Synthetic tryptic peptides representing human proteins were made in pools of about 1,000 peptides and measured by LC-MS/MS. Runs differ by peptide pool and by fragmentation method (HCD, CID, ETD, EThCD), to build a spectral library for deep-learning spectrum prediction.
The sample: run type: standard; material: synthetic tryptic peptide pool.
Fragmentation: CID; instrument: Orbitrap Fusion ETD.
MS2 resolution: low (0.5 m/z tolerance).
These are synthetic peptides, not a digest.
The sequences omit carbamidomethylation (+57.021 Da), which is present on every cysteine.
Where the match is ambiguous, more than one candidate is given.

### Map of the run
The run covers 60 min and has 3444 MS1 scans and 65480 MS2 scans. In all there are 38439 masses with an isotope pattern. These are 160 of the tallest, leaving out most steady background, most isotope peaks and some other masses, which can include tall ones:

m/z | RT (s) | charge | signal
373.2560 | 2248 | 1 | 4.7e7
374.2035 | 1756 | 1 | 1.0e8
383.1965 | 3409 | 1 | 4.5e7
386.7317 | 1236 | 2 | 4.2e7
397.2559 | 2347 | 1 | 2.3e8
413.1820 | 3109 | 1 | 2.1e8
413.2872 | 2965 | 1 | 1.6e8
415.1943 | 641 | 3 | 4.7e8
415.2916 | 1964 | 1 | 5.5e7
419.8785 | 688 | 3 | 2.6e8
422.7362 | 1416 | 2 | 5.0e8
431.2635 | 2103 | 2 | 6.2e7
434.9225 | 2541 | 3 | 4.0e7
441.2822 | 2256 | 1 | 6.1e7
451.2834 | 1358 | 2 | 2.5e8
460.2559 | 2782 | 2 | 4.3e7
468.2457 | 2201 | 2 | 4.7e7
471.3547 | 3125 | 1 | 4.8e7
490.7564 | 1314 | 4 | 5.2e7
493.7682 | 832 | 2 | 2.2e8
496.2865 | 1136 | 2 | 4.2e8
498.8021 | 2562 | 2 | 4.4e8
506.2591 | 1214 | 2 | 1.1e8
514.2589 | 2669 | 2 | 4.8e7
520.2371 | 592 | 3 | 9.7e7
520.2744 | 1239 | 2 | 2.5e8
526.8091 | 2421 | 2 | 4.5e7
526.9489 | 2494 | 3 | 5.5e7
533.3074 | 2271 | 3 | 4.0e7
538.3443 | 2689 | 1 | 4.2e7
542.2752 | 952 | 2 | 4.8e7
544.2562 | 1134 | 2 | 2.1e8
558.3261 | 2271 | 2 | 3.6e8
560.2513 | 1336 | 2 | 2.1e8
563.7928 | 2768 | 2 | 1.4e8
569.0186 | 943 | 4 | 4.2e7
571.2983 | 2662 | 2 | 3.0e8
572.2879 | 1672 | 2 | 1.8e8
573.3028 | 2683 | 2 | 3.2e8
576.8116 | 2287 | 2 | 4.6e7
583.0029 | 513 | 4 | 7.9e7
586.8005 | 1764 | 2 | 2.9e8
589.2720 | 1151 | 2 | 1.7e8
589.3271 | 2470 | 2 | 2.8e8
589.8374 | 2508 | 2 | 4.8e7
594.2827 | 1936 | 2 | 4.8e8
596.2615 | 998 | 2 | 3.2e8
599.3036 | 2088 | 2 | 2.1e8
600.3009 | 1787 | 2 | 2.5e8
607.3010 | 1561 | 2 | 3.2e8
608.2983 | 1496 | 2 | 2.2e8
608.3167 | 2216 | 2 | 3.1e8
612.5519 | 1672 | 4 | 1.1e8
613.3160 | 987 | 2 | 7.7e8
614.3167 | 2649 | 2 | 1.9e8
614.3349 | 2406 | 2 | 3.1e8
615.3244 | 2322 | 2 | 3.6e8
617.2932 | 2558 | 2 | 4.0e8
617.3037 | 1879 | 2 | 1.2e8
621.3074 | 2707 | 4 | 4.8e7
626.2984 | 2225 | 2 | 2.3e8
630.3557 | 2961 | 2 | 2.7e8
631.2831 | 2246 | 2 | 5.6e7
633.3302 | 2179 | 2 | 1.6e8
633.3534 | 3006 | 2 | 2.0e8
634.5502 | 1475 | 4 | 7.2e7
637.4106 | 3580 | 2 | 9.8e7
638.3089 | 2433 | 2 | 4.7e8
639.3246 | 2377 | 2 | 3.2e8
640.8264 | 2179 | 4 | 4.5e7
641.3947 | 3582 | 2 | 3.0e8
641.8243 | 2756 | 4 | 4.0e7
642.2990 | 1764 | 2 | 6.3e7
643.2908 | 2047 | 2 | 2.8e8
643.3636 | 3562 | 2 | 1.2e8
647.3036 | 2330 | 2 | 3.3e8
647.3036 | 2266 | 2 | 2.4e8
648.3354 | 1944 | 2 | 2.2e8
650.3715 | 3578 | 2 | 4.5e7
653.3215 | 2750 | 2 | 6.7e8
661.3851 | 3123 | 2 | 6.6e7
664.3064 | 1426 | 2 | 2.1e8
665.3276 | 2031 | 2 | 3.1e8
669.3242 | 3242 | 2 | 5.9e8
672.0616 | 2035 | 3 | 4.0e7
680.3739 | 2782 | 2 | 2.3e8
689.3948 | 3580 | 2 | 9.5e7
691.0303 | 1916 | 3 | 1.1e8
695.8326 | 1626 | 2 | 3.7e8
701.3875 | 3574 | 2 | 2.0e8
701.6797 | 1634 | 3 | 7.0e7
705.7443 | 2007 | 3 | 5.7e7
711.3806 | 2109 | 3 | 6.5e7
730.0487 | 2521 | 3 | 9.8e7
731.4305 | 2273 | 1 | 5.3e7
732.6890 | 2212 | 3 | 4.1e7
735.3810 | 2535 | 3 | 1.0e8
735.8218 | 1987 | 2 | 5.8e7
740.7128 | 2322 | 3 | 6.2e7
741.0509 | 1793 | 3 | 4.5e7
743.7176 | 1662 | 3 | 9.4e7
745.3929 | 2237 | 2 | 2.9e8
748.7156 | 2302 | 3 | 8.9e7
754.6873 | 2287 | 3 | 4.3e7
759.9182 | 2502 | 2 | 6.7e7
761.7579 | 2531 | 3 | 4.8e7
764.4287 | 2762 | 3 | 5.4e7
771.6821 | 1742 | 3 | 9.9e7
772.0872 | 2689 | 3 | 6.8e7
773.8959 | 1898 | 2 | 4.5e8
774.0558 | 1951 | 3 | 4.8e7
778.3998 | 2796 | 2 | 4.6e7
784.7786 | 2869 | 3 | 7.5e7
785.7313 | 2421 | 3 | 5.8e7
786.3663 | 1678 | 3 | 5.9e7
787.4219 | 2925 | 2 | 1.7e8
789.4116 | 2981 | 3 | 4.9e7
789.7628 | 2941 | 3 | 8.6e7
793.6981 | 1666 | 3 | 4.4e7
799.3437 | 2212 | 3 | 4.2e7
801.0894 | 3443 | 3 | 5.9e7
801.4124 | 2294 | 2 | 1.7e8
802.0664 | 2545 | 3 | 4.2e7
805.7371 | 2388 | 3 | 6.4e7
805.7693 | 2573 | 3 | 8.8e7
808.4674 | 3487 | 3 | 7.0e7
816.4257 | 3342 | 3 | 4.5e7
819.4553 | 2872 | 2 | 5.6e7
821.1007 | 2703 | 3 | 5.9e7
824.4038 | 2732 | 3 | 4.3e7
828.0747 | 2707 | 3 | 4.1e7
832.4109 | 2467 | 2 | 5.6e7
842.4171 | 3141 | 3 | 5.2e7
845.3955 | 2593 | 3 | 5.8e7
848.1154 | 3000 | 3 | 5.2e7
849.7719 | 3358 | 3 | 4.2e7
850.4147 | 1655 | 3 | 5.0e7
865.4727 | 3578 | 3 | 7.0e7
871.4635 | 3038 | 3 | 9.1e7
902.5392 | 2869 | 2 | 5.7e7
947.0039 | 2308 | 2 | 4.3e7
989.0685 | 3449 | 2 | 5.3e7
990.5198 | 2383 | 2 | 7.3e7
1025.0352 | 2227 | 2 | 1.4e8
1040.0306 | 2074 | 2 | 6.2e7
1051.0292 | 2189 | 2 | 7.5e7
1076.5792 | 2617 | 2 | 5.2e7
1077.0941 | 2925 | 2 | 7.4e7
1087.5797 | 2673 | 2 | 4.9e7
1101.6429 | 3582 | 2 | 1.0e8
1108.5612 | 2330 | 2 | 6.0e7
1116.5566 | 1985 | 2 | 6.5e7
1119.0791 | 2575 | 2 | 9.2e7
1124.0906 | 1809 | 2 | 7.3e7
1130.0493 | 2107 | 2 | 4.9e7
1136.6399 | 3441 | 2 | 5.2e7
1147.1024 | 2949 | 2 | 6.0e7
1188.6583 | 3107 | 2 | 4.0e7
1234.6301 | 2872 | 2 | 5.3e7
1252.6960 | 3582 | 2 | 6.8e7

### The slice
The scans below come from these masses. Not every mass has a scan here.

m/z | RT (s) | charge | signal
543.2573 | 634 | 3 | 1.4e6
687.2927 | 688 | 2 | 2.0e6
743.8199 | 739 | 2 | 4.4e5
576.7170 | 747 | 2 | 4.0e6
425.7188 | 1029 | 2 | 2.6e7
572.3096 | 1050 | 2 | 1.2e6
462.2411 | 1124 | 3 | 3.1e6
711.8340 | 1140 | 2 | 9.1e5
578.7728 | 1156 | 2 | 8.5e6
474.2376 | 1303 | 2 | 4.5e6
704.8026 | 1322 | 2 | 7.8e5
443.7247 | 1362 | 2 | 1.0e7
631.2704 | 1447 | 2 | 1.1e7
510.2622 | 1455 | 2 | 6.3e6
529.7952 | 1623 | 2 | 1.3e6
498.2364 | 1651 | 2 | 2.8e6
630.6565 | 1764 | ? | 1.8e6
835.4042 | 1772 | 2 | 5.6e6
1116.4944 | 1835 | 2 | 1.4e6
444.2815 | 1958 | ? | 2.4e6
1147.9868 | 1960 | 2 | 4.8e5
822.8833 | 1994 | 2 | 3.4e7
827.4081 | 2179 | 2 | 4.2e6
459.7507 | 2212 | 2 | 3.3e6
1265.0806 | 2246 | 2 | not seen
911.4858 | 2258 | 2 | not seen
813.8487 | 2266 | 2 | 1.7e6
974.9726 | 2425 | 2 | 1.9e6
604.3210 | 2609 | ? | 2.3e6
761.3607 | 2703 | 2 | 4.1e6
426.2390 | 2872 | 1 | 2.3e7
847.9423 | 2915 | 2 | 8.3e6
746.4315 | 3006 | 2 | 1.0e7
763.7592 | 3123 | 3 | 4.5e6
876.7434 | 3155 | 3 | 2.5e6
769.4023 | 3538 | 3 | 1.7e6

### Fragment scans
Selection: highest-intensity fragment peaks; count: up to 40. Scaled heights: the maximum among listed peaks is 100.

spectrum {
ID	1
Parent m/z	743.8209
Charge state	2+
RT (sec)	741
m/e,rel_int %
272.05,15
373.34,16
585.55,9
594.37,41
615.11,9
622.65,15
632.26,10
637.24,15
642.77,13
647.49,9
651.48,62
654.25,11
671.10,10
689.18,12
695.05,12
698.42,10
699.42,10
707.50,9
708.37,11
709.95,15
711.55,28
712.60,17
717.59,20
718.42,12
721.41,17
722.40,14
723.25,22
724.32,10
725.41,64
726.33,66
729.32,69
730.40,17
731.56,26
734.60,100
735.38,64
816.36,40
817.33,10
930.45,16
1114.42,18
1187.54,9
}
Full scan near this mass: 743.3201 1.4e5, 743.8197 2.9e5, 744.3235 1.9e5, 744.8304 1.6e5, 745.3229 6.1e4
Ion assignments:
| m/z | ion |
|---|---|
| 373.34 | y3 |
| 632.26 | y6 |
| 729.32 | y7 |
| 816.36 | y8 |
| 930.45 | y9 |
| 1187.54 | y11 |
| 594.37 | y11^2+ |
| 651.48 | y13^2+ |
| 1114.42 | b12 |
| 654.25 | b7-NH3 |
| 272.05 | y2 or a4 |
| 734.60 | precursor-H2O^2+ |
| 730.40 | y7 isotope |
| 817.33 | y8 isotope |
Assignment: GQGGPCNSPGSDTPR 99%

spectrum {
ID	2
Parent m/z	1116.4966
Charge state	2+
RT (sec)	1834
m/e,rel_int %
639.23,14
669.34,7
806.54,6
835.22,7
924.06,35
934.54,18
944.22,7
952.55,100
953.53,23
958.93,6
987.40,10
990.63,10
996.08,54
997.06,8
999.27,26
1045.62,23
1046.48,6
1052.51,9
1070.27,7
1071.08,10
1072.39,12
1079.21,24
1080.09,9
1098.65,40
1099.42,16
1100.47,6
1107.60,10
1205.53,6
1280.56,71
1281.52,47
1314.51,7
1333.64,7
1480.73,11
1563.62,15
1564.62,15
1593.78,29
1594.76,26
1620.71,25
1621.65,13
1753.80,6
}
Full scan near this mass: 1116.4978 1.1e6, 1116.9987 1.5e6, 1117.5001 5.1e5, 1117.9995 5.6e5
Ion assignments:
| m/z | ion |
|---|---|
| 639.23 | y5 |
| 1280.56 | y10 |
| 1563.62 | y13 |
| 1620.71 | y14 |
| 924.06 | y16^2+ |
| 996.08 | y18^2+ |
| 1045.62 | y19^2+ |
| 669.34 | b8 |
| 1205.53 | b13 |
| 1333.64 | b14 |
| 1480.73 | b15 |
| 1593.78 | b16 |
| 1753.80 | b17 |
| 999.27 | b19^2+ |
| 1079.21 | b20^2+ |
| 934.54 | b18^2+ or b11-H2O |
| 952.55 | y17^2+ or b11 |
| 1107.60 | precursor-H2O^2+ |
| 1281.52 | y10 isotope |
| 1564.62 | y13 isotope |
| 1594.76 | b16 isotope |
| 1621.65 | y14 isotope |
Assignment: AAVSGPEGPGEPRQFICNECG 99%

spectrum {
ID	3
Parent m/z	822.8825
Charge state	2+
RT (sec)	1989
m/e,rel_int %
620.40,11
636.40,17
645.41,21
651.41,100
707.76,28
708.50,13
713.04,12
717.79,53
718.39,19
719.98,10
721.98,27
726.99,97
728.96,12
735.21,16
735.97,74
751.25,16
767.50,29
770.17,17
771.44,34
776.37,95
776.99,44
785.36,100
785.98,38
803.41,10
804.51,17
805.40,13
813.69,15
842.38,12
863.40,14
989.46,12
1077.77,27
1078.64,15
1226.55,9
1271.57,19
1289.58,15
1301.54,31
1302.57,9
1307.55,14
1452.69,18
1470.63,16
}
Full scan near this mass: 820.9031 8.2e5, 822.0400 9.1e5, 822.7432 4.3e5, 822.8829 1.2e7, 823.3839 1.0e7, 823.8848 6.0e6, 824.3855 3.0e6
Ion assignments:
| m/z | ion |
|---|---|
| 842.38 | y7 |
| 989.46 | y8 |
| 1301.54 | y11 |
| 651.41 | y11^2+ |
| 707.76 | y12^2+ |
| 803.41 | b7 |
| 1307.55 | b11 |
| 1470.63 | b12 |
| 735.97 | b12^2+ |
| 1289.58 | b11-H2O |
| 1452.69 | b12-H2O |
| 785.36 | b7-H2O or b13^2+ |
| 813.69 | precursor-H2O^2+ |
| 1302.57 | y11 isotope |
Assignment: ETLPSQFCDKTYVG 99%

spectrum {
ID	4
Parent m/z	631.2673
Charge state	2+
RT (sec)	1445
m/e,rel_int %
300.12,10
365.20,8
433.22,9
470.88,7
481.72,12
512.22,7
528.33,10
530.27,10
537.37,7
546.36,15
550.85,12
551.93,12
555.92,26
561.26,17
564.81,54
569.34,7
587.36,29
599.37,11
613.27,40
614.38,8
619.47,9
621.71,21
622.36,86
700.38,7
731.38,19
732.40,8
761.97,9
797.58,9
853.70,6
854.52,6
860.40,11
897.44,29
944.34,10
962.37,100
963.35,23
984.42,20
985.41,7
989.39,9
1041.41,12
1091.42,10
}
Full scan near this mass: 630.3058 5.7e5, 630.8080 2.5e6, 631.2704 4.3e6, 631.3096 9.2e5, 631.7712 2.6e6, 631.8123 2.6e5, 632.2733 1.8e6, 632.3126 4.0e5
Ion assignments:
| m/z | ion |
|---|---|
| 365.20 | y4 |
| 512.22 | y5 |
| 433.22 | y8^2+ |
| 962.37 | y9 |
| 481.72 | y9^2+ |
| 1091.42 | y10 |
| 546.36 | y10^2+ |
| 300.12 | b3 |
| 897.44 | b8 |
| 984.42 | b9 |
| 1041.41 | b10 |
| 564.81 | b11^2+ |
| 944.34 | y9-H2O |
| 537.37 | y10-H2O^2+ |
| 622.36 | precursor-H2O^2+ |
| 963.35 | y9 isotope |
| 985.41 | b9 isotope |
Assignment: GLEPEHSFSGSD 90%

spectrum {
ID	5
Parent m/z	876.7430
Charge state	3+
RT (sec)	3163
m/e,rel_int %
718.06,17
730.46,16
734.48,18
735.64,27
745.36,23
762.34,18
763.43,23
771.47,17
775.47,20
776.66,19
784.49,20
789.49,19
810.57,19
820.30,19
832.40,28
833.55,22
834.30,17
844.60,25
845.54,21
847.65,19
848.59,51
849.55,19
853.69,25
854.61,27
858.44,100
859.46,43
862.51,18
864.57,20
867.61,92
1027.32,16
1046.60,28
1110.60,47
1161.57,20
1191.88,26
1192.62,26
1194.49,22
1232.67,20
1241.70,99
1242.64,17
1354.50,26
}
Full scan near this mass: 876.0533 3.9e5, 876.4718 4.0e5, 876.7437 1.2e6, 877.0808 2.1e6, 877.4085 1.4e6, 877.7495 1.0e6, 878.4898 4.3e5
Ion assignments:
| m/z | ion |
|---|---|
| 1194.49 | y9 |
| 1354.50 | y10 |
| 734.48 | y11^2+ |
| 784.49 | b7 |
| 1046.60 | b9 |
| 1161.57 | b10 |
| 718.06 | b12^2+ |
| 1110.60 | b18^2+ |
| 1241.70 | b20^2+ |
| 862.51 | b14-H2O^2+ |
| 1232.67 | b20-H2O^2+ |
Assignment: SVHAYILVYDICCFDSFEYVK 90%

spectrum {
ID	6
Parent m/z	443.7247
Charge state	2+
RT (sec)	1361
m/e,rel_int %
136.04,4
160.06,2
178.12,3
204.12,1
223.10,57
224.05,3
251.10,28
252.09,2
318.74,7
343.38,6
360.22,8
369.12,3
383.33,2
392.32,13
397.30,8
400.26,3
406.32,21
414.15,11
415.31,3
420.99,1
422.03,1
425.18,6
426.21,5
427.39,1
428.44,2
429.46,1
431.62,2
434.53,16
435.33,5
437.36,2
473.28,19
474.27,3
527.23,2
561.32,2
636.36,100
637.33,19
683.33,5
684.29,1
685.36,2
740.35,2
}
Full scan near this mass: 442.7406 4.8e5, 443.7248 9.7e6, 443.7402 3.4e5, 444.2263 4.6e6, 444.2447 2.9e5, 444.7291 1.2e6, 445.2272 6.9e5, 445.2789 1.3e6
Ion assignments:
| m/z | ion |
|---|---|
| 204.12 | y3 |
| 360.22 | y4 |
| 473.28 | y5 |
| 636.36 | y6 |
| 318.74 | y6^2+ |
| 400.26 | y7^2+ |
| 251.10 | b2 |
| 414.15 | b3 |
| 527.23 | b4 |
| 683.33 | b5 |
| 740.35 | b6 |
| 406.32 | b7^2+ |
| 223.10 | a2 |
| 434.53 | precursor-H2O^2+ |
| 136.04 | Y immonium |
| 415.31 | b3 isotope |
| 474.27 | y5 isotope |
| 637.33 | y6 isotope |
| 684.29 | b5 isotope |
Assignment: SYYLRGAG 99%

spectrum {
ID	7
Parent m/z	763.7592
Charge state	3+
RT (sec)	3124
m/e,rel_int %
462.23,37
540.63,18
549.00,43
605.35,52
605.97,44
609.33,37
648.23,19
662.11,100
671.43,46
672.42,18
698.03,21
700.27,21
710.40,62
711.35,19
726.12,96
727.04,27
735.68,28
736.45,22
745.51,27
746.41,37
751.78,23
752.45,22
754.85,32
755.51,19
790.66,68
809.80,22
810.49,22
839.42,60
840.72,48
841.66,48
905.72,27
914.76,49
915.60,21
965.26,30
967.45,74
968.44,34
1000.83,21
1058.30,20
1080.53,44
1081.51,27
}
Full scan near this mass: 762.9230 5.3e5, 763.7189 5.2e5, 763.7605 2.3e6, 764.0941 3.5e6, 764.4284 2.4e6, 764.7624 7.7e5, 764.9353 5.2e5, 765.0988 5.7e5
Ion assignments:
| m/z | ion |
|---|---|
| 462.23 | y4 |
| 609.33 | y5 |
| 710.40 | y6 |
| 839.42 | y7 |
| 967.45 | y8 |
| 1080.53 | y9 |
| 809.80 | y14^2+ |
| 671.43 | b6 |
| 549.00 | b10^2+ |
| 605.35 | b11^2+ |
| 662.11 | b12^2+ |
| 726.12 | b13^2+ |
| 790.66 | b14^2+ |
| 914.76 | b16^2+ |
| 965.26 | b17^2+ |
| 1000.83 | b18^2+ |
| 1058.30 | b19^2+ |
| 752.45 | y13-H2O^2+ |
| 905.72 | b16-H2O^2+ |
| 672.42 | b6 isotope |
| 711.35 | y6 isotope |
| 968.44 | y8 isotope |
| 1081.51 | y9 isotope |
Assignment: PLHLPIPQSLLLQETFTADR 99%

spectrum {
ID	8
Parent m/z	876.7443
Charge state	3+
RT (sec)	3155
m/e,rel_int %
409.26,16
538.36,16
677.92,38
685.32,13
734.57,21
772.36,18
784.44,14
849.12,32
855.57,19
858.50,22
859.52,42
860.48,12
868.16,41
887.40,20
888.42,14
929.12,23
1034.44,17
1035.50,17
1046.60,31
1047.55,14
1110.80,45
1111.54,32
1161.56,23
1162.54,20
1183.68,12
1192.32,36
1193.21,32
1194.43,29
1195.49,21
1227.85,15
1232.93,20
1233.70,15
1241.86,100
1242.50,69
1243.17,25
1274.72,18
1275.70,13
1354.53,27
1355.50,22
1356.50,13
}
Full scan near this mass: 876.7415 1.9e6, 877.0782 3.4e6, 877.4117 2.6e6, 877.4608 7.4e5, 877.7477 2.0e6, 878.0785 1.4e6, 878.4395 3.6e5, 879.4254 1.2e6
Same precursor as scan 5 and at about the same time. Shared peaks include scan 5's b7, b9, b10, b18^2+, b20^2+, y10 and y11^2+.
Ion assignments:
| m/z | ion |
|---|---|
| 409.26 | y3 |
| 538.36 | y4 |
| 685.32 | y5 |
| 772.36 | y6 |
| 887.40 | y7 |
| 1034.44 | y8 |
| 1354.53 | y10 |
| 677.92 | y10^2+ |
| 734.57 | y11^2+ |
| 784.44 | b7 |
| 1046.60 | b9 |
| 1161.56 | b10 |
| 1274.72 | b11 |
| 929.12 | b15^2+ |
| 1110.80 | b18^2+ |
| 1192.32 | b19^2+ |
| 1241.86 | b20^2+ |
| 888.42 | y7 isotope |
| 1047.55 | b9 isotope |
| 1162.54 | b10 isotope |
| 1275.70 | b11 isotope |
| 1355.50 | y10 isotope |
Assignment: SVHAYILVYDICCFDSFEYVK 99%

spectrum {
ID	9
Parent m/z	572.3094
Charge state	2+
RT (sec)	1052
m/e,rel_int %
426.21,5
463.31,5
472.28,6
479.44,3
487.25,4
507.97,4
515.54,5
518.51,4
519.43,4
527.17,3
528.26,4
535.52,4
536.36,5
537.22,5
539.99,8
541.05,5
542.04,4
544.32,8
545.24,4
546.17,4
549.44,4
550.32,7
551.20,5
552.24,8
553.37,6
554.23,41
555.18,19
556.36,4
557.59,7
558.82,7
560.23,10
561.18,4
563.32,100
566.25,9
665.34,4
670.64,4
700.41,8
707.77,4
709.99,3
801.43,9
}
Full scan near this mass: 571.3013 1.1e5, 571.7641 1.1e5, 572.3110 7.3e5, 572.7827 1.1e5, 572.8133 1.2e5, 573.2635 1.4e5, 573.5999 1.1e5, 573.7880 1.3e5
Ion assignments:
| m/z | ion |
|---|---|
| 700.41 | y7 |
| 801.43 | y8 |
| 426.21 | b5-H2O |
| 554.23 | b6-H2O |
| 544.32 | a6 |
| 563.32 | precursor-H2O^2+ |
| 555.18 | b6-H2O isotope |
Assignment: LSAATQPGSVGR 35%

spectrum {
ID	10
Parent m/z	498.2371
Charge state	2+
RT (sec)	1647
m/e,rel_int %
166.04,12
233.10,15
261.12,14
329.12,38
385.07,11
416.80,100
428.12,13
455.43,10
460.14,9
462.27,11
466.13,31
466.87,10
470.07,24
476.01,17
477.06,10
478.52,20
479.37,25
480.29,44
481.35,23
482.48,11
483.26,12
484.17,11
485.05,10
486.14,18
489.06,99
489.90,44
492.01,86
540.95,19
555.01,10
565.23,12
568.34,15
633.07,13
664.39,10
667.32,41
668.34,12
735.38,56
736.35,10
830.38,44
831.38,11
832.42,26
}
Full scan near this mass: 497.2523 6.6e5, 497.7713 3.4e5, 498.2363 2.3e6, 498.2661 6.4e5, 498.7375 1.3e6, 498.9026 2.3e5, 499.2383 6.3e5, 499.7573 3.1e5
Ion assignments:
| m/z | ion |
|---|---|
| 166.04 | y1 |
| 329.12 | y2 |
| 428.12 | y3 |
| 565.23 | y4 |
| 664.39 | y5 |
| 735.38 | y6 |
| 832.42 | y7 |
| 416.80 | y7^2+ |
| 261.12 | b2 |
| 568.34 | b5 |
| 667.32 | b6 |
| 830.38 | b7 |
| 233.10 | a2 |
| 489.06 | precursor-H2O^2+ |
| 668.34 | b6 isotope |
| 736.35 | y6 isotope |
| 831.38 | b7 isotope |
Assignment: YPAVHVYM[Oxidation] 99%

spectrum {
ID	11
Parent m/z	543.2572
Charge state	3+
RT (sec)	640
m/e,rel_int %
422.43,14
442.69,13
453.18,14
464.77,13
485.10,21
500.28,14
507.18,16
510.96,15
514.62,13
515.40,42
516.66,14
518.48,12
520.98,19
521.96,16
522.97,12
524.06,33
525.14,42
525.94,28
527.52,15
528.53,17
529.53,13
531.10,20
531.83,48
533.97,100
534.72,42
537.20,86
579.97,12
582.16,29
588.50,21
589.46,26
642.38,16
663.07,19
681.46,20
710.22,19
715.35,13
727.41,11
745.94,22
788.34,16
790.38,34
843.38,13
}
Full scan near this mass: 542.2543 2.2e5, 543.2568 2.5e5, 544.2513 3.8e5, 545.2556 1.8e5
Ion assignments:
| m/z | ion |
|---|---|
| 533.97 | b12^2+ |
| 537.20 | precursor-H2O^3+ |
Assignment: LQGLEDGAGAGPAENAAS 15%; SHLDEEEEQQKQK 10%
More than one sequence is compatible with the scan.

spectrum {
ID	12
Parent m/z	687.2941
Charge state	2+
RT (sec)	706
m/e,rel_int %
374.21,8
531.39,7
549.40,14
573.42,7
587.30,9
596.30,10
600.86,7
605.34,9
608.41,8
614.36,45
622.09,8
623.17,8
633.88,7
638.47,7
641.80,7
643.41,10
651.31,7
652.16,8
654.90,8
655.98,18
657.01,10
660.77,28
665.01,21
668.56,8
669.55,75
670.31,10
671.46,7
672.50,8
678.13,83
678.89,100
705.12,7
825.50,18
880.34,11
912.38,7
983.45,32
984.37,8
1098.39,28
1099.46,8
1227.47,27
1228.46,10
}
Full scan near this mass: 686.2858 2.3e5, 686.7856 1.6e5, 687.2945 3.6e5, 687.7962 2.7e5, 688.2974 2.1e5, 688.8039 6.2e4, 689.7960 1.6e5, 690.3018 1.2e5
Ion assignments:
| m/z | ion |
|---|---|
| 587.30 | y10^2+ |
| 825.50 | b7 |
| 912.38 | b8 |
| 983.45 | b9 |
| 1098.39 | b10 |
| 1227.47 | b11 |
| 614.36 | b11^2+ |
| 374.21 | y3-NH3 |
| 549.40 | b5-H2O or y5 |
| 984.37 | b9 isotope |
| 1099.46 | b10 isotope |
| 1228.46 | b11 isotope |
Assignment: LSTQHEESADEQ 99%

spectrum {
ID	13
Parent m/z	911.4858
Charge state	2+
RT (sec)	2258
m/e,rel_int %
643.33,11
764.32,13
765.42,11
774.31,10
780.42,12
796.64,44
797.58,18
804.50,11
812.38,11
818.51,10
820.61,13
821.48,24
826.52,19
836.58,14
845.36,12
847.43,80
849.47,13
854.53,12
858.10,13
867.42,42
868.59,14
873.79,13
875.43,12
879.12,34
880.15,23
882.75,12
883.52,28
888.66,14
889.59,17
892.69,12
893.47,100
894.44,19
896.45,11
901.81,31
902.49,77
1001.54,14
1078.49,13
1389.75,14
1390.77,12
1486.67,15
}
Ion assignments: none made
Assignment: no confident match

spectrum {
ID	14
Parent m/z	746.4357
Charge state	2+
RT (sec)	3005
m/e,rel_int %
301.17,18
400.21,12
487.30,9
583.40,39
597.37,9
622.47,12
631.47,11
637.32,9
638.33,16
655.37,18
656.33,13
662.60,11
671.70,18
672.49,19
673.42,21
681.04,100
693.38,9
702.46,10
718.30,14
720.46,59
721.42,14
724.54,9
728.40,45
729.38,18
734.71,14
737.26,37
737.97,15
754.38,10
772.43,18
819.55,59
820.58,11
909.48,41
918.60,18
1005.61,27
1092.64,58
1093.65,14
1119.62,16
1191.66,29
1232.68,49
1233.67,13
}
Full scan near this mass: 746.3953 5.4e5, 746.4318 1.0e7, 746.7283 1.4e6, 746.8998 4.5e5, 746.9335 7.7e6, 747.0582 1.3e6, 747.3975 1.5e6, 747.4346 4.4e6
Ion assignments:
| m/z | ion |
|---|---|
| 583.40 | y5 |
| 720.46 | y6 |
| 819.55 | y7 |
| 918.60 | y8 |
| 1005.61 | y9 |
| 1092.64 | y10 |
| 1191.66 | y11 |
| 301.17 | b3 |
| 400.21 | b4 |
| 487.30 | b5 |
| 673.42 | b7 |
| 772.43 | b8 |
| 909.48 | b9 |
| 1119.62 | b11 |
| 1232.68 | b12 |
| 681.04 | b13^2+ |
| 702.46 | y6-H2O |
| 655.37 | b7-H2O |
| 754.38 | b8-H2O |
| 737.26 | precursor-H2O^2+ |
| 721.42 | y6 isotope |
| 820.58 | y7 isotope |
| 1093.65 | y10 isotope |
| 1233.67 | b12 isotope |
Assignment: SNVVSSVVHPLLQL 90%

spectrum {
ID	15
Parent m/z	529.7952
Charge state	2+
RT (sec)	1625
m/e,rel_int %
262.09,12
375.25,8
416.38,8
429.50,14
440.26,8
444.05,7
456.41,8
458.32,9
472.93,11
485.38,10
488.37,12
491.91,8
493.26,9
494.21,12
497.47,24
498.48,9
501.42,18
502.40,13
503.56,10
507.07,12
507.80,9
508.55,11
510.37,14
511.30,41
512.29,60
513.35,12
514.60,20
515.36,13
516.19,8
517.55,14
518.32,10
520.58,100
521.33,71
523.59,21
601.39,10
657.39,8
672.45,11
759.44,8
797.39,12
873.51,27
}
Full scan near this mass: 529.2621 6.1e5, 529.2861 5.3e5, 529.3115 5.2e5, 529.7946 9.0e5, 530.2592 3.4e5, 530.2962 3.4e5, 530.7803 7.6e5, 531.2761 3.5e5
Ion assignments:
| m/z | ion |
|---|---|
| 262.09 | y2 |
| 375.25 | y3 |
| 488.37 | y4 |
| 601.39 | y5 |
| 672.45 | y6 |
| 759.44 | y7 |
| 873.51 | y8 |
| 501.42 | y9^2+ |
| 458.32 | b5 |
| 797.39 | b8 |
| 440.26 | b5-H2O |
| 520.58 | precursor-H2O^2+ |
Assignment: GQNSALLIDK 99%

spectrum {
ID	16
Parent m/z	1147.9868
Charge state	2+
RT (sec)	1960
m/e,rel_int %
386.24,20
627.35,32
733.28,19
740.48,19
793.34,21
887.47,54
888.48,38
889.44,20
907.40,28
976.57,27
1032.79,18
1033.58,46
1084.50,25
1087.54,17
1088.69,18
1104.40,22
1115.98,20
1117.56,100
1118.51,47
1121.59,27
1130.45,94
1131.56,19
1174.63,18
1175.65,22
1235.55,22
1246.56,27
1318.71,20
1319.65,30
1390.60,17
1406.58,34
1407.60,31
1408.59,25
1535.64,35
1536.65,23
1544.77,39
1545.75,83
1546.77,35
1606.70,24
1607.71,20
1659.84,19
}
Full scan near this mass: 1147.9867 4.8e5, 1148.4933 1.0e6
Ion assignments:
| m/z | ion |
|---|---|
| 793.34 | y6 |
| 907.40 | y7 |
| 1117.56 | y9 |
| 1246.56 | y10 |
| 1406.58 | y11 |
| 1535.64 | y12 |
| 1606.70 | y13 |
| 976.57 | y16^2+ |
| 1088.69 | y18-H2O^2+ |
| 1118.51 | y9 isotope |
| 1407.60 | y11 isotope |
| 1536.65 | y12 isotope |
| 1607.71 | y13 isotope |
Assignment: TEICNAAECEPLNCELSER 99%

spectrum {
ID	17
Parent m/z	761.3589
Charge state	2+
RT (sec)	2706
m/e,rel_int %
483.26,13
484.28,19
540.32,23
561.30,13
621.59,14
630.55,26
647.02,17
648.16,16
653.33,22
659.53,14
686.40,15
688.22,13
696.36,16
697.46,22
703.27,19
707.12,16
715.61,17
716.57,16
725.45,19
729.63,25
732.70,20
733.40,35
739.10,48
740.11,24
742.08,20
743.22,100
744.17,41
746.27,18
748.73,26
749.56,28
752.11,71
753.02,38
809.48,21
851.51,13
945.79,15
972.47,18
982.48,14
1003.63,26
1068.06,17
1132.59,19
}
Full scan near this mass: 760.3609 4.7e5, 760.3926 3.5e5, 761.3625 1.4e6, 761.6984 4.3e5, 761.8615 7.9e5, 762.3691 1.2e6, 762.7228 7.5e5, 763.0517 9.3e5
Ion assignments:
| m/z | ion |
|---|---|
| 483.26 | y4 |
| 540.32 | y5 |
| 653.33 | y6 |
| 809.48 | y8 |
| 972.47 | y9 |
| 1132.59 | y10 |
| 982.48 | b8 |
| 752.11 | precursor-H2O^2+ |
Assignment: FNQCYGVLGVLDH 99%

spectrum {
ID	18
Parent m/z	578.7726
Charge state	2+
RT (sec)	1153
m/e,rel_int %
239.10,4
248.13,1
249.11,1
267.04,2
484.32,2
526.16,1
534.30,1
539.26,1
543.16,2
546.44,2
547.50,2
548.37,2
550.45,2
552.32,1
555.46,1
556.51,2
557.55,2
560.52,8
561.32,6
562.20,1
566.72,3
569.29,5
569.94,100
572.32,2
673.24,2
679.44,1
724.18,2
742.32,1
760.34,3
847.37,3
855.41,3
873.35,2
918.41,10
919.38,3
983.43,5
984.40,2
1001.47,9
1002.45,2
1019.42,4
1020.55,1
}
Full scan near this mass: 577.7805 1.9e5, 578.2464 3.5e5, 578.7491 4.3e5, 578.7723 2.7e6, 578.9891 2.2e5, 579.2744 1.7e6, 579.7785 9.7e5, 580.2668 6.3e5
Ion assignments:
| m/z | ion |
|---|---|
| 484.32 | y4 |
| 847.37 | y7 |
| 918.41 | y8 |
| 1019.42 | y9 |
| 239.10 | b2 |
| 673.24 | b6 |
| 873.35 | b8 |
| 1001.47 | b9 |
| 855.41 | b8-H2O |
| 983.43 | b9-H2O |
| 569.94 | precursor-H2O^2+ |
| 919.38 | y8 isotope |
| 1020.55 | y9 isotope |
Assignment: HTASFESIQH 99%

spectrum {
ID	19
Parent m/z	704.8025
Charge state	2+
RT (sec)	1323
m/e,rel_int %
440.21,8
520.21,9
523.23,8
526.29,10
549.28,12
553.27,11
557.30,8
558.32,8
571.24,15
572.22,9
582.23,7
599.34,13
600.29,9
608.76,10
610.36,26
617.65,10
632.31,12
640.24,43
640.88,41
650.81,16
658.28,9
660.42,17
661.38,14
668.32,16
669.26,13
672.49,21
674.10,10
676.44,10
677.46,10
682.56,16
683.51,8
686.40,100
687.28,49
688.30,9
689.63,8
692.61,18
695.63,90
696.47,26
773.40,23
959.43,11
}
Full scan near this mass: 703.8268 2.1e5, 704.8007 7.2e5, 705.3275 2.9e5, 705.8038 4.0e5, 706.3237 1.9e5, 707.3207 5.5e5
Ion assignments:
| m/z | ion |
|---|---|
| 523.23 | y5 |
| 610.36 | y6 |
| 773.40 | y7 |
| 959.43 | y8 |
| 695.63 | precursor-H2O^2+ |
Assignment: SSTSSWYSSSSSR 90%; STSSWYSSSSSRS 10%
More than one sequence is compatible with the scan.

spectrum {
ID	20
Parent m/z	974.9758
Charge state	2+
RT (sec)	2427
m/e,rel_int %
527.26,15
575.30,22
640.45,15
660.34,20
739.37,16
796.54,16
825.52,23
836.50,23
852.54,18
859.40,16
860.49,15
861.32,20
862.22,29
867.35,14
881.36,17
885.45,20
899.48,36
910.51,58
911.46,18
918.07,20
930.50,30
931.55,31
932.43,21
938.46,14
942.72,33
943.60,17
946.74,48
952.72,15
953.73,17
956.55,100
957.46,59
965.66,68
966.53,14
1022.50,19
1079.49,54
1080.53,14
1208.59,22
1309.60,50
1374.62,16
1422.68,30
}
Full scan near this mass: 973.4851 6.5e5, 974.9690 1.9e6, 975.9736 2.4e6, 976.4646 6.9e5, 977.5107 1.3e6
Ion assignments:
| m/z | ion |
|---|---|
| 575.30 | y5 |
| 836.50 | y7 |
| 1022.50 | y9 |
| 1079.49 | y10 |
| 1208.59 | y11 |
| 1309.60 | y12 |
| 1422.68 | y13 |
| 918.07 | y17^2+ |
| 946.74 | y18^2+ |
| 527.26 | b6 |
| 640.45 | b7 |
| 1374.62 | b14 |
| 852.54 | b9-H2O or y16-H2O^2+ |
| 1080.53 | y10 isotope |
Assignment: GGLDAIITEGGENFSQGQR 99%

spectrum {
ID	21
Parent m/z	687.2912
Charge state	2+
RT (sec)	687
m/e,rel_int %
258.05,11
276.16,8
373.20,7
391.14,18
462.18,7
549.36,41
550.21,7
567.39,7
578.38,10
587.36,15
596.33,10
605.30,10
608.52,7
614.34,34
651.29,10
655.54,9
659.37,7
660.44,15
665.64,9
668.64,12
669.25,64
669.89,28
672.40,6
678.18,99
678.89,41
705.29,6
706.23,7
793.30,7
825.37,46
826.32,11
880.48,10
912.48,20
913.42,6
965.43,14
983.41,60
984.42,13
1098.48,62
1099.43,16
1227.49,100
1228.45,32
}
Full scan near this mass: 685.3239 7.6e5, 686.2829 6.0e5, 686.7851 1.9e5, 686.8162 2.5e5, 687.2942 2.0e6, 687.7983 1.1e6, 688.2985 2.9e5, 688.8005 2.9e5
The same precursor as scan 12 and at about the same time. Recurring here: that scan's b7, b8, b9, b10, b11, b11^2+ and y10^2+.
Ion assignments:
| m/z | ion |
|---|---|
| 276.16 | y2 |
| 391.14 | y3 |
| 462.18 | y4 |
| 587.36 | y10^2+ |
| 567.39 | b5 |
| 825.37 | b7 |
| 912.48 | b8 |
| 983.41 | b9 |
| 1098.48 | b10 |
| 1227.49 | b11 |
| 614.34 | b11^2+ |
| 258.05 | y2-H2O |
| 373.20 | y3-H2O |
| 578.38 | y10-H2O^2+ |
| 965.43 | b9-H2O |
| 549.36 | y5 or b5-H2O |
| 826.32 | b7 isotope |
| 913.42 | b8 isotope |
| 984.42 | b9 isotope |
| 1099.43 | b10 isotope |
| 1228.45 | b11 isotope |
Assignment: LSTQHEESADEQ 90%

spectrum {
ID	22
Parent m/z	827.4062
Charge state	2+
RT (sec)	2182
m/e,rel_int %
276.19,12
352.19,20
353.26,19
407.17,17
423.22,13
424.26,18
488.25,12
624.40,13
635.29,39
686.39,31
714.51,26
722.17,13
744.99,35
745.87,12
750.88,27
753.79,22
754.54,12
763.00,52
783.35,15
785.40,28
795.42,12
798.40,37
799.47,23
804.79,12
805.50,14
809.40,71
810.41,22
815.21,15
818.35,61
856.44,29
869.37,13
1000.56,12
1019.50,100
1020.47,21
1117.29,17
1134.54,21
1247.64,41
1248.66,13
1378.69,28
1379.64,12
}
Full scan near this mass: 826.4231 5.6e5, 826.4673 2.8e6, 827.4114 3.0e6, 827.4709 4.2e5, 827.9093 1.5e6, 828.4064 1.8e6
Ion assignments:
| m/z | ion |
|---|---|
| 276.19 | y2 |
| 407.17 | y3 |
| 635.29 | y5 |
| 798.40 | y6 |
| 869.37 | y7 |
| 785.40 | b7 |
| 856.44 | b8 |
| 1019.50 | b9 |
| 1134.54 | b10 |
| 1247.64 | b11 |
| 624.40 | b11^2+ |
| 1378.69 | b12 |
| 686.39 | a6 |
| 714.51 | b6 or y12^2+ |
| 818.35 | precursor-H2O^2+ |
| 799.47 | y6 isotope |
| 1020.47 | b9 isotope |
| 1248.66 | b11 isotope |
| 1379.64 | b12 isotope |
Assignment: ILEEKTAAYDIMQE 99%

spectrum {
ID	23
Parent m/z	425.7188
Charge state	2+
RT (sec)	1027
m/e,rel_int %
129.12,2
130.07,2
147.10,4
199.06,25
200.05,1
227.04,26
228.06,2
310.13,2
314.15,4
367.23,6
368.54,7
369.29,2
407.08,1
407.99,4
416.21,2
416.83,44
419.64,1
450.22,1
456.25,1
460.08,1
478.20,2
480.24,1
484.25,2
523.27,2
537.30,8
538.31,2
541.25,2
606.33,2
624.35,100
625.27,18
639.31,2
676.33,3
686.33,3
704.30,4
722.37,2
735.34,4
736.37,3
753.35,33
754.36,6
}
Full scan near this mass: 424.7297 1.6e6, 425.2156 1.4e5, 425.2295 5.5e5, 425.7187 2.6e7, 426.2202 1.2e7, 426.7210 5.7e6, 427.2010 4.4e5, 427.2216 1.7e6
Ion assignments:
| m/z | ion |
|---|---|
| 147.10 | y1 |
| 310.13 | y2 |
| 367.23 | y3 |
| 537.30 | y5 |
| 624.35 | y6 |
| 753.35 | y7 |
| 227.04 | b2 |
| 314.15 | b3 |
| 484.25 | b5 |
| 704.30 | b7 |
| 735.34 | y7-H2O |
| 686.33 | b7-H2O |
| 199.06 | a2 |
| 676.33 | a7 |
| 416.83 | precursor-H2O^2+ |
| 538.31 | y5 isotope |
| 625.27 | y6 isotope |
| 754.36 | y7 isotope |
Assignment: PESGLGYK 99%

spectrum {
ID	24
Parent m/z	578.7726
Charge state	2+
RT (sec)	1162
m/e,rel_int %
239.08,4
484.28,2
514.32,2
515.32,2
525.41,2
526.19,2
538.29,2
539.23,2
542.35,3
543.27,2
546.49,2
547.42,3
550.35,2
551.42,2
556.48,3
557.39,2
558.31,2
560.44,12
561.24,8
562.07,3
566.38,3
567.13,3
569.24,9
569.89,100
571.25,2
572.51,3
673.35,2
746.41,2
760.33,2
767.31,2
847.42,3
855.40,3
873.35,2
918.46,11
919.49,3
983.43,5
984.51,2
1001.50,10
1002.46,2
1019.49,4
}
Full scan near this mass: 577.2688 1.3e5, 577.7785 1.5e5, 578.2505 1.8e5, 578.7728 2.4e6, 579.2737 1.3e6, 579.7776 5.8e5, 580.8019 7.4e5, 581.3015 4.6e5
Same precursor as scan 18 and at about the same time. Shared peaks include scan 18's b2, b6, b9, y4, y7, y8 and y9.
Ion assignments:
| m/z | ion |
|---|---|
| 484.28 | y4 |
| 847.42 | y7 |
| 918.46 | y8 |
| 1019.49 | y9 |
| 239.08 | b2 |
| 673.35 | b6 |
| 1001.50 | b9 |
| 855.40 | b8-H2O |
| 983.43 | b9-H2O |
| 569.89 | precursor-H2O^2+ |
| 919.49 | y8 isotope |
Assignment: HTASFESIQH 99%

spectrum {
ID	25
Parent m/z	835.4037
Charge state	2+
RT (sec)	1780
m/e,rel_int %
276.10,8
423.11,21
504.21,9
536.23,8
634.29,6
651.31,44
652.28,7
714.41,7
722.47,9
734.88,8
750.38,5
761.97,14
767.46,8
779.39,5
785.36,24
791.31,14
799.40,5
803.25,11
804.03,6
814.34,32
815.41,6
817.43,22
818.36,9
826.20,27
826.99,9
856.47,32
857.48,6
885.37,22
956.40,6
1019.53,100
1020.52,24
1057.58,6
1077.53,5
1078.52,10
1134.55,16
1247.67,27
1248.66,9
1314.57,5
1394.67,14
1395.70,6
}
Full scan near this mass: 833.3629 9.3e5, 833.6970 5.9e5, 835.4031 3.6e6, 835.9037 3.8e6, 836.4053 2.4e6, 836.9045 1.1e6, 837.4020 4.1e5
Against scan 22, the neutral mass is about 15.99 Da heavier. Recurring here: that scan's b7, b8, b9, b10, b11 and y2. Moved by the same mass: that scan's b12 to 1394.67, y3 to 423.11, y5 to 651.31, y6 to 814.34, y7 to 885.37.
Ion assignments:
| m/z | ion |
|---|---|
| 276.10 | y2 |
| 423.11 | y3 |
| 536.23 | y4 |
| 651.31 | y5 |
| 814.34 | y6 |
| 885.37 | y7 |
| 956.40 | y8 |
| 1057.58 | y9 |
| 1314.57 | y11 |
| 722.47 | y12^2+ |
| 714.41 | b6 |
| 785.36 | b7 |
| 856.47 | b8 |
| 1019.53 | b9 |
| 1134.55 | b10 |
| 1247.67 | b11 |
| 1394.67 | b12 |
| 761.97 | b13^2+ |
| 634.29 | y5-NH3 |
| 767.46 | b7-H2O |
| 826.20 | precursor-H2O^2+ |
| 652.28 | y5 isotope |
| 815.41 | y6 isotope |
| 857.48 | b8 isotope |
| 1020.52 | b9 isotope |
| 1248.66 | b11 isotope |
| 1395.70 | b12 isotope |
Assignment: ILEEKTAAYDIM[Oxidation]QE 99%

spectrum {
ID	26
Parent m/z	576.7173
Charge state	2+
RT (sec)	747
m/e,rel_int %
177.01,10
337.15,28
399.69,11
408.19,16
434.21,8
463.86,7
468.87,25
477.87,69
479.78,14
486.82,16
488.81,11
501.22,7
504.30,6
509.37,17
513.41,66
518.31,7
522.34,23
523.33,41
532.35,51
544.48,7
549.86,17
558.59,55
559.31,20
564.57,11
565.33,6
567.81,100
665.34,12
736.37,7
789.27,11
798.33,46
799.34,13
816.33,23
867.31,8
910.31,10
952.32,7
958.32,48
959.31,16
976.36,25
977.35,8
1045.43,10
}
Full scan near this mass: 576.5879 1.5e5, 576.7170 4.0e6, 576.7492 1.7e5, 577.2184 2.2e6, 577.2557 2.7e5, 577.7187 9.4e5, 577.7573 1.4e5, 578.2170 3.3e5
Ion assignments:
| m/z | ion |
|---|---|
| 177.01 | y2 |
| 337.15 | y3 |
| 523.33 | y5 |
| 789.27 | y7 |
| 952.32 | y8 |
| 501.22 | b4 |
| 816.33 | b7 |
| 976.36 | b8 |
| 488.81 | b8^2+ |
| 532.35 | b9^2+ |
| 798.33 | b7-H2O |
| 958.32 | b8-H2O |
| 1045.43 | b9-H2O |
| 567.81 | precursor-H2O^2+ |
| 799.34 | b7-H2O isotope |
| 959.31 | b8-H2O isotope |
| 977.35 | b8 isotope |
Assignment: EAYHEGECSA 99%

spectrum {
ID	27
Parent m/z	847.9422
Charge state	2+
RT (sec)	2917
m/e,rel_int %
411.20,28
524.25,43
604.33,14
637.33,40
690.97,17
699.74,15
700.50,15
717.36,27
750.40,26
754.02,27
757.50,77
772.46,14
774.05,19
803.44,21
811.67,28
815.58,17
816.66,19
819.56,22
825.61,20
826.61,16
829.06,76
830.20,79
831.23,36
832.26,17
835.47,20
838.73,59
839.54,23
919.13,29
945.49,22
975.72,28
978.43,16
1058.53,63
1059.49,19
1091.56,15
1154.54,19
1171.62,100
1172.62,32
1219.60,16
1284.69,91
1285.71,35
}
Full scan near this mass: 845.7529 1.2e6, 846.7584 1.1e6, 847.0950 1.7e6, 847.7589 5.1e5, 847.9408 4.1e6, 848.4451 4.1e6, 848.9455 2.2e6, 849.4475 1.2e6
Ion assignments:
| m/z | ion |
|---|---|
| 411.20 | y3 |
| 524.25 | y4 |
| 637.33 | y5 |
| 750.40 | y6 |
| 978.43 | y8 |
| 1091.56 | y9 |
| 1219.60 | y10 |
| 754.02 | y12^2+ |
| 604.33 | b5 |
| 717.36 | b6 |
| 945.49 | b8 |
| 1058.53 | b9 |
| 1171.62 | b10 |
| 1284.69 | b11 |
| 757.50 | b13^2+ |
| 1154.54 | b10-NH3 |
| 803.44 | a7 |
| 838.73 | precursor-H2O^2+ |
| 1059.49 | b9 isotope |
| 1172.62 | b10 isotope |
| 1285.71 | b11 isotope |
Assignment: STTWKLNNLLLNDY 99%

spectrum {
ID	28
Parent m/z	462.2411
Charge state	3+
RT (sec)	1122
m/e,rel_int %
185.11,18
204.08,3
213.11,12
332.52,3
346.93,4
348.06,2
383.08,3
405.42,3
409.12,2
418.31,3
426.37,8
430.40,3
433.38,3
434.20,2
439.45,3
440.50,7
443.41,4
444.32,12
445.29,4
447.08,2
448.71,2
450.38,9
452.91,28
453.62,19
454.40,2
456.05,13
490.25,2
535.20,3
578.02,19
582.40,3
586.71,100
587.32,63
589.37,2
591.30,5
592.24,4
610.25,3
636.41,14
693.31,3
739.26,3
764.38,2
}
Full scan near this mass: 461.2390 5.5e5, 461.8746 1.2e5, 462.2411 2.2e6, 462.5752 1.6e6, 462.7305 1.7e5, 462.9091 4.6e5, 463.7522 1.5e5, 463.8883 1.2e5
Ion assignments:
| m/z | ion |
|---|---|
| 204.08 | y2 |
| 535.20 | y5 |
| 693.31 | y7 |
| 764.38 | y8 |
| 586.71 | y12^2+ |
| 636.41 | y13^2+ |
| 213.11 | b2 |
| 591.30 | b12^2+ |
| 578.02 | y12-H2O^2+ |
| 185.11 | a2 |
Assignment: LVGTHLATGESDGK 99%

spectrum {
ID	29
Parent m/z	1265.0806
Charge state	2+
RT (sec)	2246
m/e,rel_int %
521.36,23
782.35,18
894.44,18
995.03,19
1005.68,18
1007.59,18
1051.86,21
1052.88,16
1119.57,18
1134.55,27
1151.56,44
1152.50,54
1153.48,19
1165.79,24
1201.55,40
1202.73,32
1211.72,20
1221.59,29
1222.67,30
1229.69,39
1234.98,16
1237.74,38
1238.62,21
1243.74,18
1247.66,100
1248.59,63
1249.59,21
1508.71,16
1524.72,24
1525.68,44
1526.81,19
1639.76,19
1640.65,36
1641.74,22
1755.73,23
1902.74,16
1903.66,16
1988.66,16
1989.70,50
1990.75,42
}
Ion assignments:
| m/z | ion |
|---|---|
| 521.36 | y4 |
| 894.44 | y8 |
| 1151.56 | y10 |
| 1524.72 | y13 |
| 1639.76 | y14 |
| 1988.66 | y17 |
| 995.03 | y17^2+ |
| 1051.86 | y18^2+ |
| 1005.68 | b9 |
| 1134.55 | b10 |
Assignment: VTNIISFDDEEDEQNSGDVFKK 90%

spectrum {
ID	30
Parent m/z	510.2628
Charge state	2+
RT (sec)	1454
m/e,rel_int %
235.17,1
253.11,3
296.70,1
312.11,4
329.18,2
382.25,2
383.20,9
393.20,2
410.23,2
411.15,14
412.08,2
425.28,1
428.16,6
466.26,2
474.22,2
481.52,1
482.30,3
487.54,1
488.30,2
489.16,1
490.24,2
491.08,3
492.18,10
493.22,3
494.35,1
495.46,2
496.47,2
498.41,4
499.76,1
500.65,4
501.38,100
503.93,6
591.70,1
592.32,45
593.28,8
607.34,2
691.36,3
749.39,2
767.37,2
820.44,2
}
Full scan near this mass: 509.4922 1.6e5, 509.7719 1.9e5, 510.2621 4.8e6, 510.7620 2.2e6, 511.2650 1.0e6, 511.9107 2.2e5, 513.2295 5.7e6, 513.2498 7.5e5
Ion assignments:
| m/z | ion |
|---|---|
| 253.11 | y2 |
| 592.32 | y5 |
| 691.36 | y6 |
| 820.44 | y7 |
| 329.18 | b3 |
| 428.16 | b4 |
| 312.11 | b3-NH3 |
| 410.23 | b4-H2O |
| 411.15 | b4-NH3 |
| 501.38 | precursor-H2O^2+ |
| 412.08 | b4-NH3 isotope |
| 593.28 | y5 isotope |
Assignment: QAEVPIEPH 90%; VDNVPLEHP 10%
More than one sequence is compatible with the scan.

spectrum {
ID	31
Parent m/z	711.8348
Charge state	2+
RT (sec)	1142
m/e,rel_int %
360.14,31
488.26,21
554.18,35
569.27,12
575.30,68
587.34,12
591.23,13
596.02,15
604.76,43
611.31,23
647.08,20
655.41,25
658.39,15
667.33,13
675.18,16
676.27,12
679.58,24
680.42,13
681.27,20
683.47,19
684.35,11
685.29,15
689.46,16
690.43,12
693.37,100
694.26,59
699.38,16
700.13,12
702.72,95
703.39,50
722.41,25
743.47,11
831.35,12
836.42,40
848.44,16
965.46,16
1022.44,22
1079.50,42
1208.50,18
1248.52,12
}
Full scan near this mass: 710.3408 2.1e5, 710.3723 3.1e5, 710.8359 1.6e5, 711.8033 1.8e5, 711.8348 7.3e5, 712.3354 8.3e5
Compared with scan 20, this peptide measures about 526.28 Da lighter. The peaks in common include that scan's y5, y7, y9, y10 and y11. Moved by the same mass, divided by the ion's charge: scan 20's b14 to 848.44 (b8 here), y17^2+ to 655.41 (y12^2+ here).
Ion assignments:
| m/z | ion |
|---|---|
| 360.14 | y3 |
| 488.26 | y4 |
| 575.30 | y5 |
| 722.41 | y6 |
| 836.42 | y7 |
| 965.46 | y8 |
| 1022.44 | y9 |
| 1079.50 | y10 |
| 1208.50 | y11 |
| 604.76 | y11^2+ |
| 655.41 | y12^2+ |
| 587.34 | b6 |
| 848.44 | b8 |
| 1248.52 | b12 |
| 569.27 | b6-H2O |
| 831.35 | b8-NH3 |
| 702.72 | precursor-H2O^2+ |
Assignment: ITEGGENFSQGQR 99%

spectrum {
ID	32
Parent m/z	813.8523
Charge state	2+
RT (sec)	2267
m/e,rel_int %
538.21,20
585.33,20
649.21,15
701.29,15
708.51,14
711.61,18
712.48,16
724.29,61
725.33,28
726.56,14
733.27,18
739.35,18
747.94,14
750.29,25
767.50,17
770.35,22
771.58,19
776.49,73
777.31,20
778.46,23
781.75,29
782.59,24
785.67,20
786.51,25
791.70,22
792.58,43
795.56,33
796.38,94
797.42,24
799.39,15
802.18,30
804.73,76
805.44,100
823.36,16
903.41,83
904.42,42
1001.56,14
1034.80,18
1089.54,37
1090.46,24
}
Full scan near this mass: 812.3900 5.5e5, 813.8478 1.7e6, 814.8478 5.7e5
Ion assignments:
| m/z | ion |
|---|---|
| 538.21 | y5 |
| 724.29 | y7 |
| 823.36 | y8 |
| 778.46 | y13^2+ |
| 903.41 | b7 |
| 1089.54 | b9 |
| 649.21 | y6-H2O |
| 776.49 | b13^2+ or a6 |
| 804.73 | precursor-H2O^2+ |
| 725.33 | y7 isotope |
| 904.42 | b7 isotope |
| 1090.46 | b9 isotope |
Assignment: AFVHWYVGEGM[Oxidation]EEG 90%

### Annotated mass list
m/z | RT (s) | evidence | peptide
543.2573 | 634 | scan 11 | LQGLEDGAGAGPAENAAS (only a guess)
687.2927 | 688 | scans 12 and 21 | LSTQHEESADEQ
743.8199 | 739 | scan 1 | GQGGPCNSPGSDTPR
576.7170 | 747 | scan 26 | EAYHEGECSA
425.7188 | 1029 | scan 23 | PESGLGYK
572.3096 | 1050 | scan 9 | LSAATQPGSVGR (only a guess)
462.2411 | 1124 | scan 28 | LVGTHLATGESDGK
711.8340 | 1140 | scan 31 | ITEGGENFSQGQR
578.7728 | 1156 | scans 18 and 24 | HTASFESIQH
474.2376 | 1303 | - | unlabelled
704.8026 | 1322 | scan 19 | SSTSSWYSSSSSR
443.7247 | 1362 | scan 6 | SYYLRGAG
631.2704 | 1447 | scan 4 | GLEPEHSFSGSD
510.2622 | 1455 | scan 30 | QAEVPIEPH
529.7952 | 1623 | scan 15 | GQNSALLIDK
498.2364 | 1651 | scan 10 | YPAVHVYM[Oxidation]
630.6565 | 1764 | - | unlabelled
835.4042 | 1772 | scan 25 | ILEEKTAAYDIM[Oxidation]QE
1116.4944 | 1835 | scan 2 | AAVSGPEGPGEPRQFICNECG
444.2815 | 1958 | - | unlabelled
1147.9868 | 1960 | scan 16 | TEICNAAECEPLNCELSER
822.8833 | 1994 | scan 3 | ETLPSQFCDKTYVG
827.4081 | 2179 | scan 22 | ILEEKTAAYDIMQE
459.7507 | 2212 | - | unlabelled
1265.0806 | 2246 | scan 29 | VTNIISFDDEEDEQNSGDVFKK
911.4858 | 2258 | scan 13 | unlabelled
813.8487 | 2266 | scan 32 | AFVHWYVGEGM[Oxidation]EEG
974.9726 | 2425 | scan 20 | GGLDAIITEGGENFSQGQR
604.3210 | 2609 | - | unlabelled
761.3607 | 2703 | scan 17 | FNQCYGVLGVLDH
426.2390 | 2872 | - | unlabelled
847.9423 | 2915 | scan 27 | STTWKLNNLLLNDY
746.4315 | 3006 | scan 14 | SNVVSSVVHPLLQL
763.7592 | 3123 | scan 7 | PLHLPIPQSLLLQETFTADR
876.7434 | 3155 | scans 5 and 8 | SVHAYILVYDICCFDSFEYVK
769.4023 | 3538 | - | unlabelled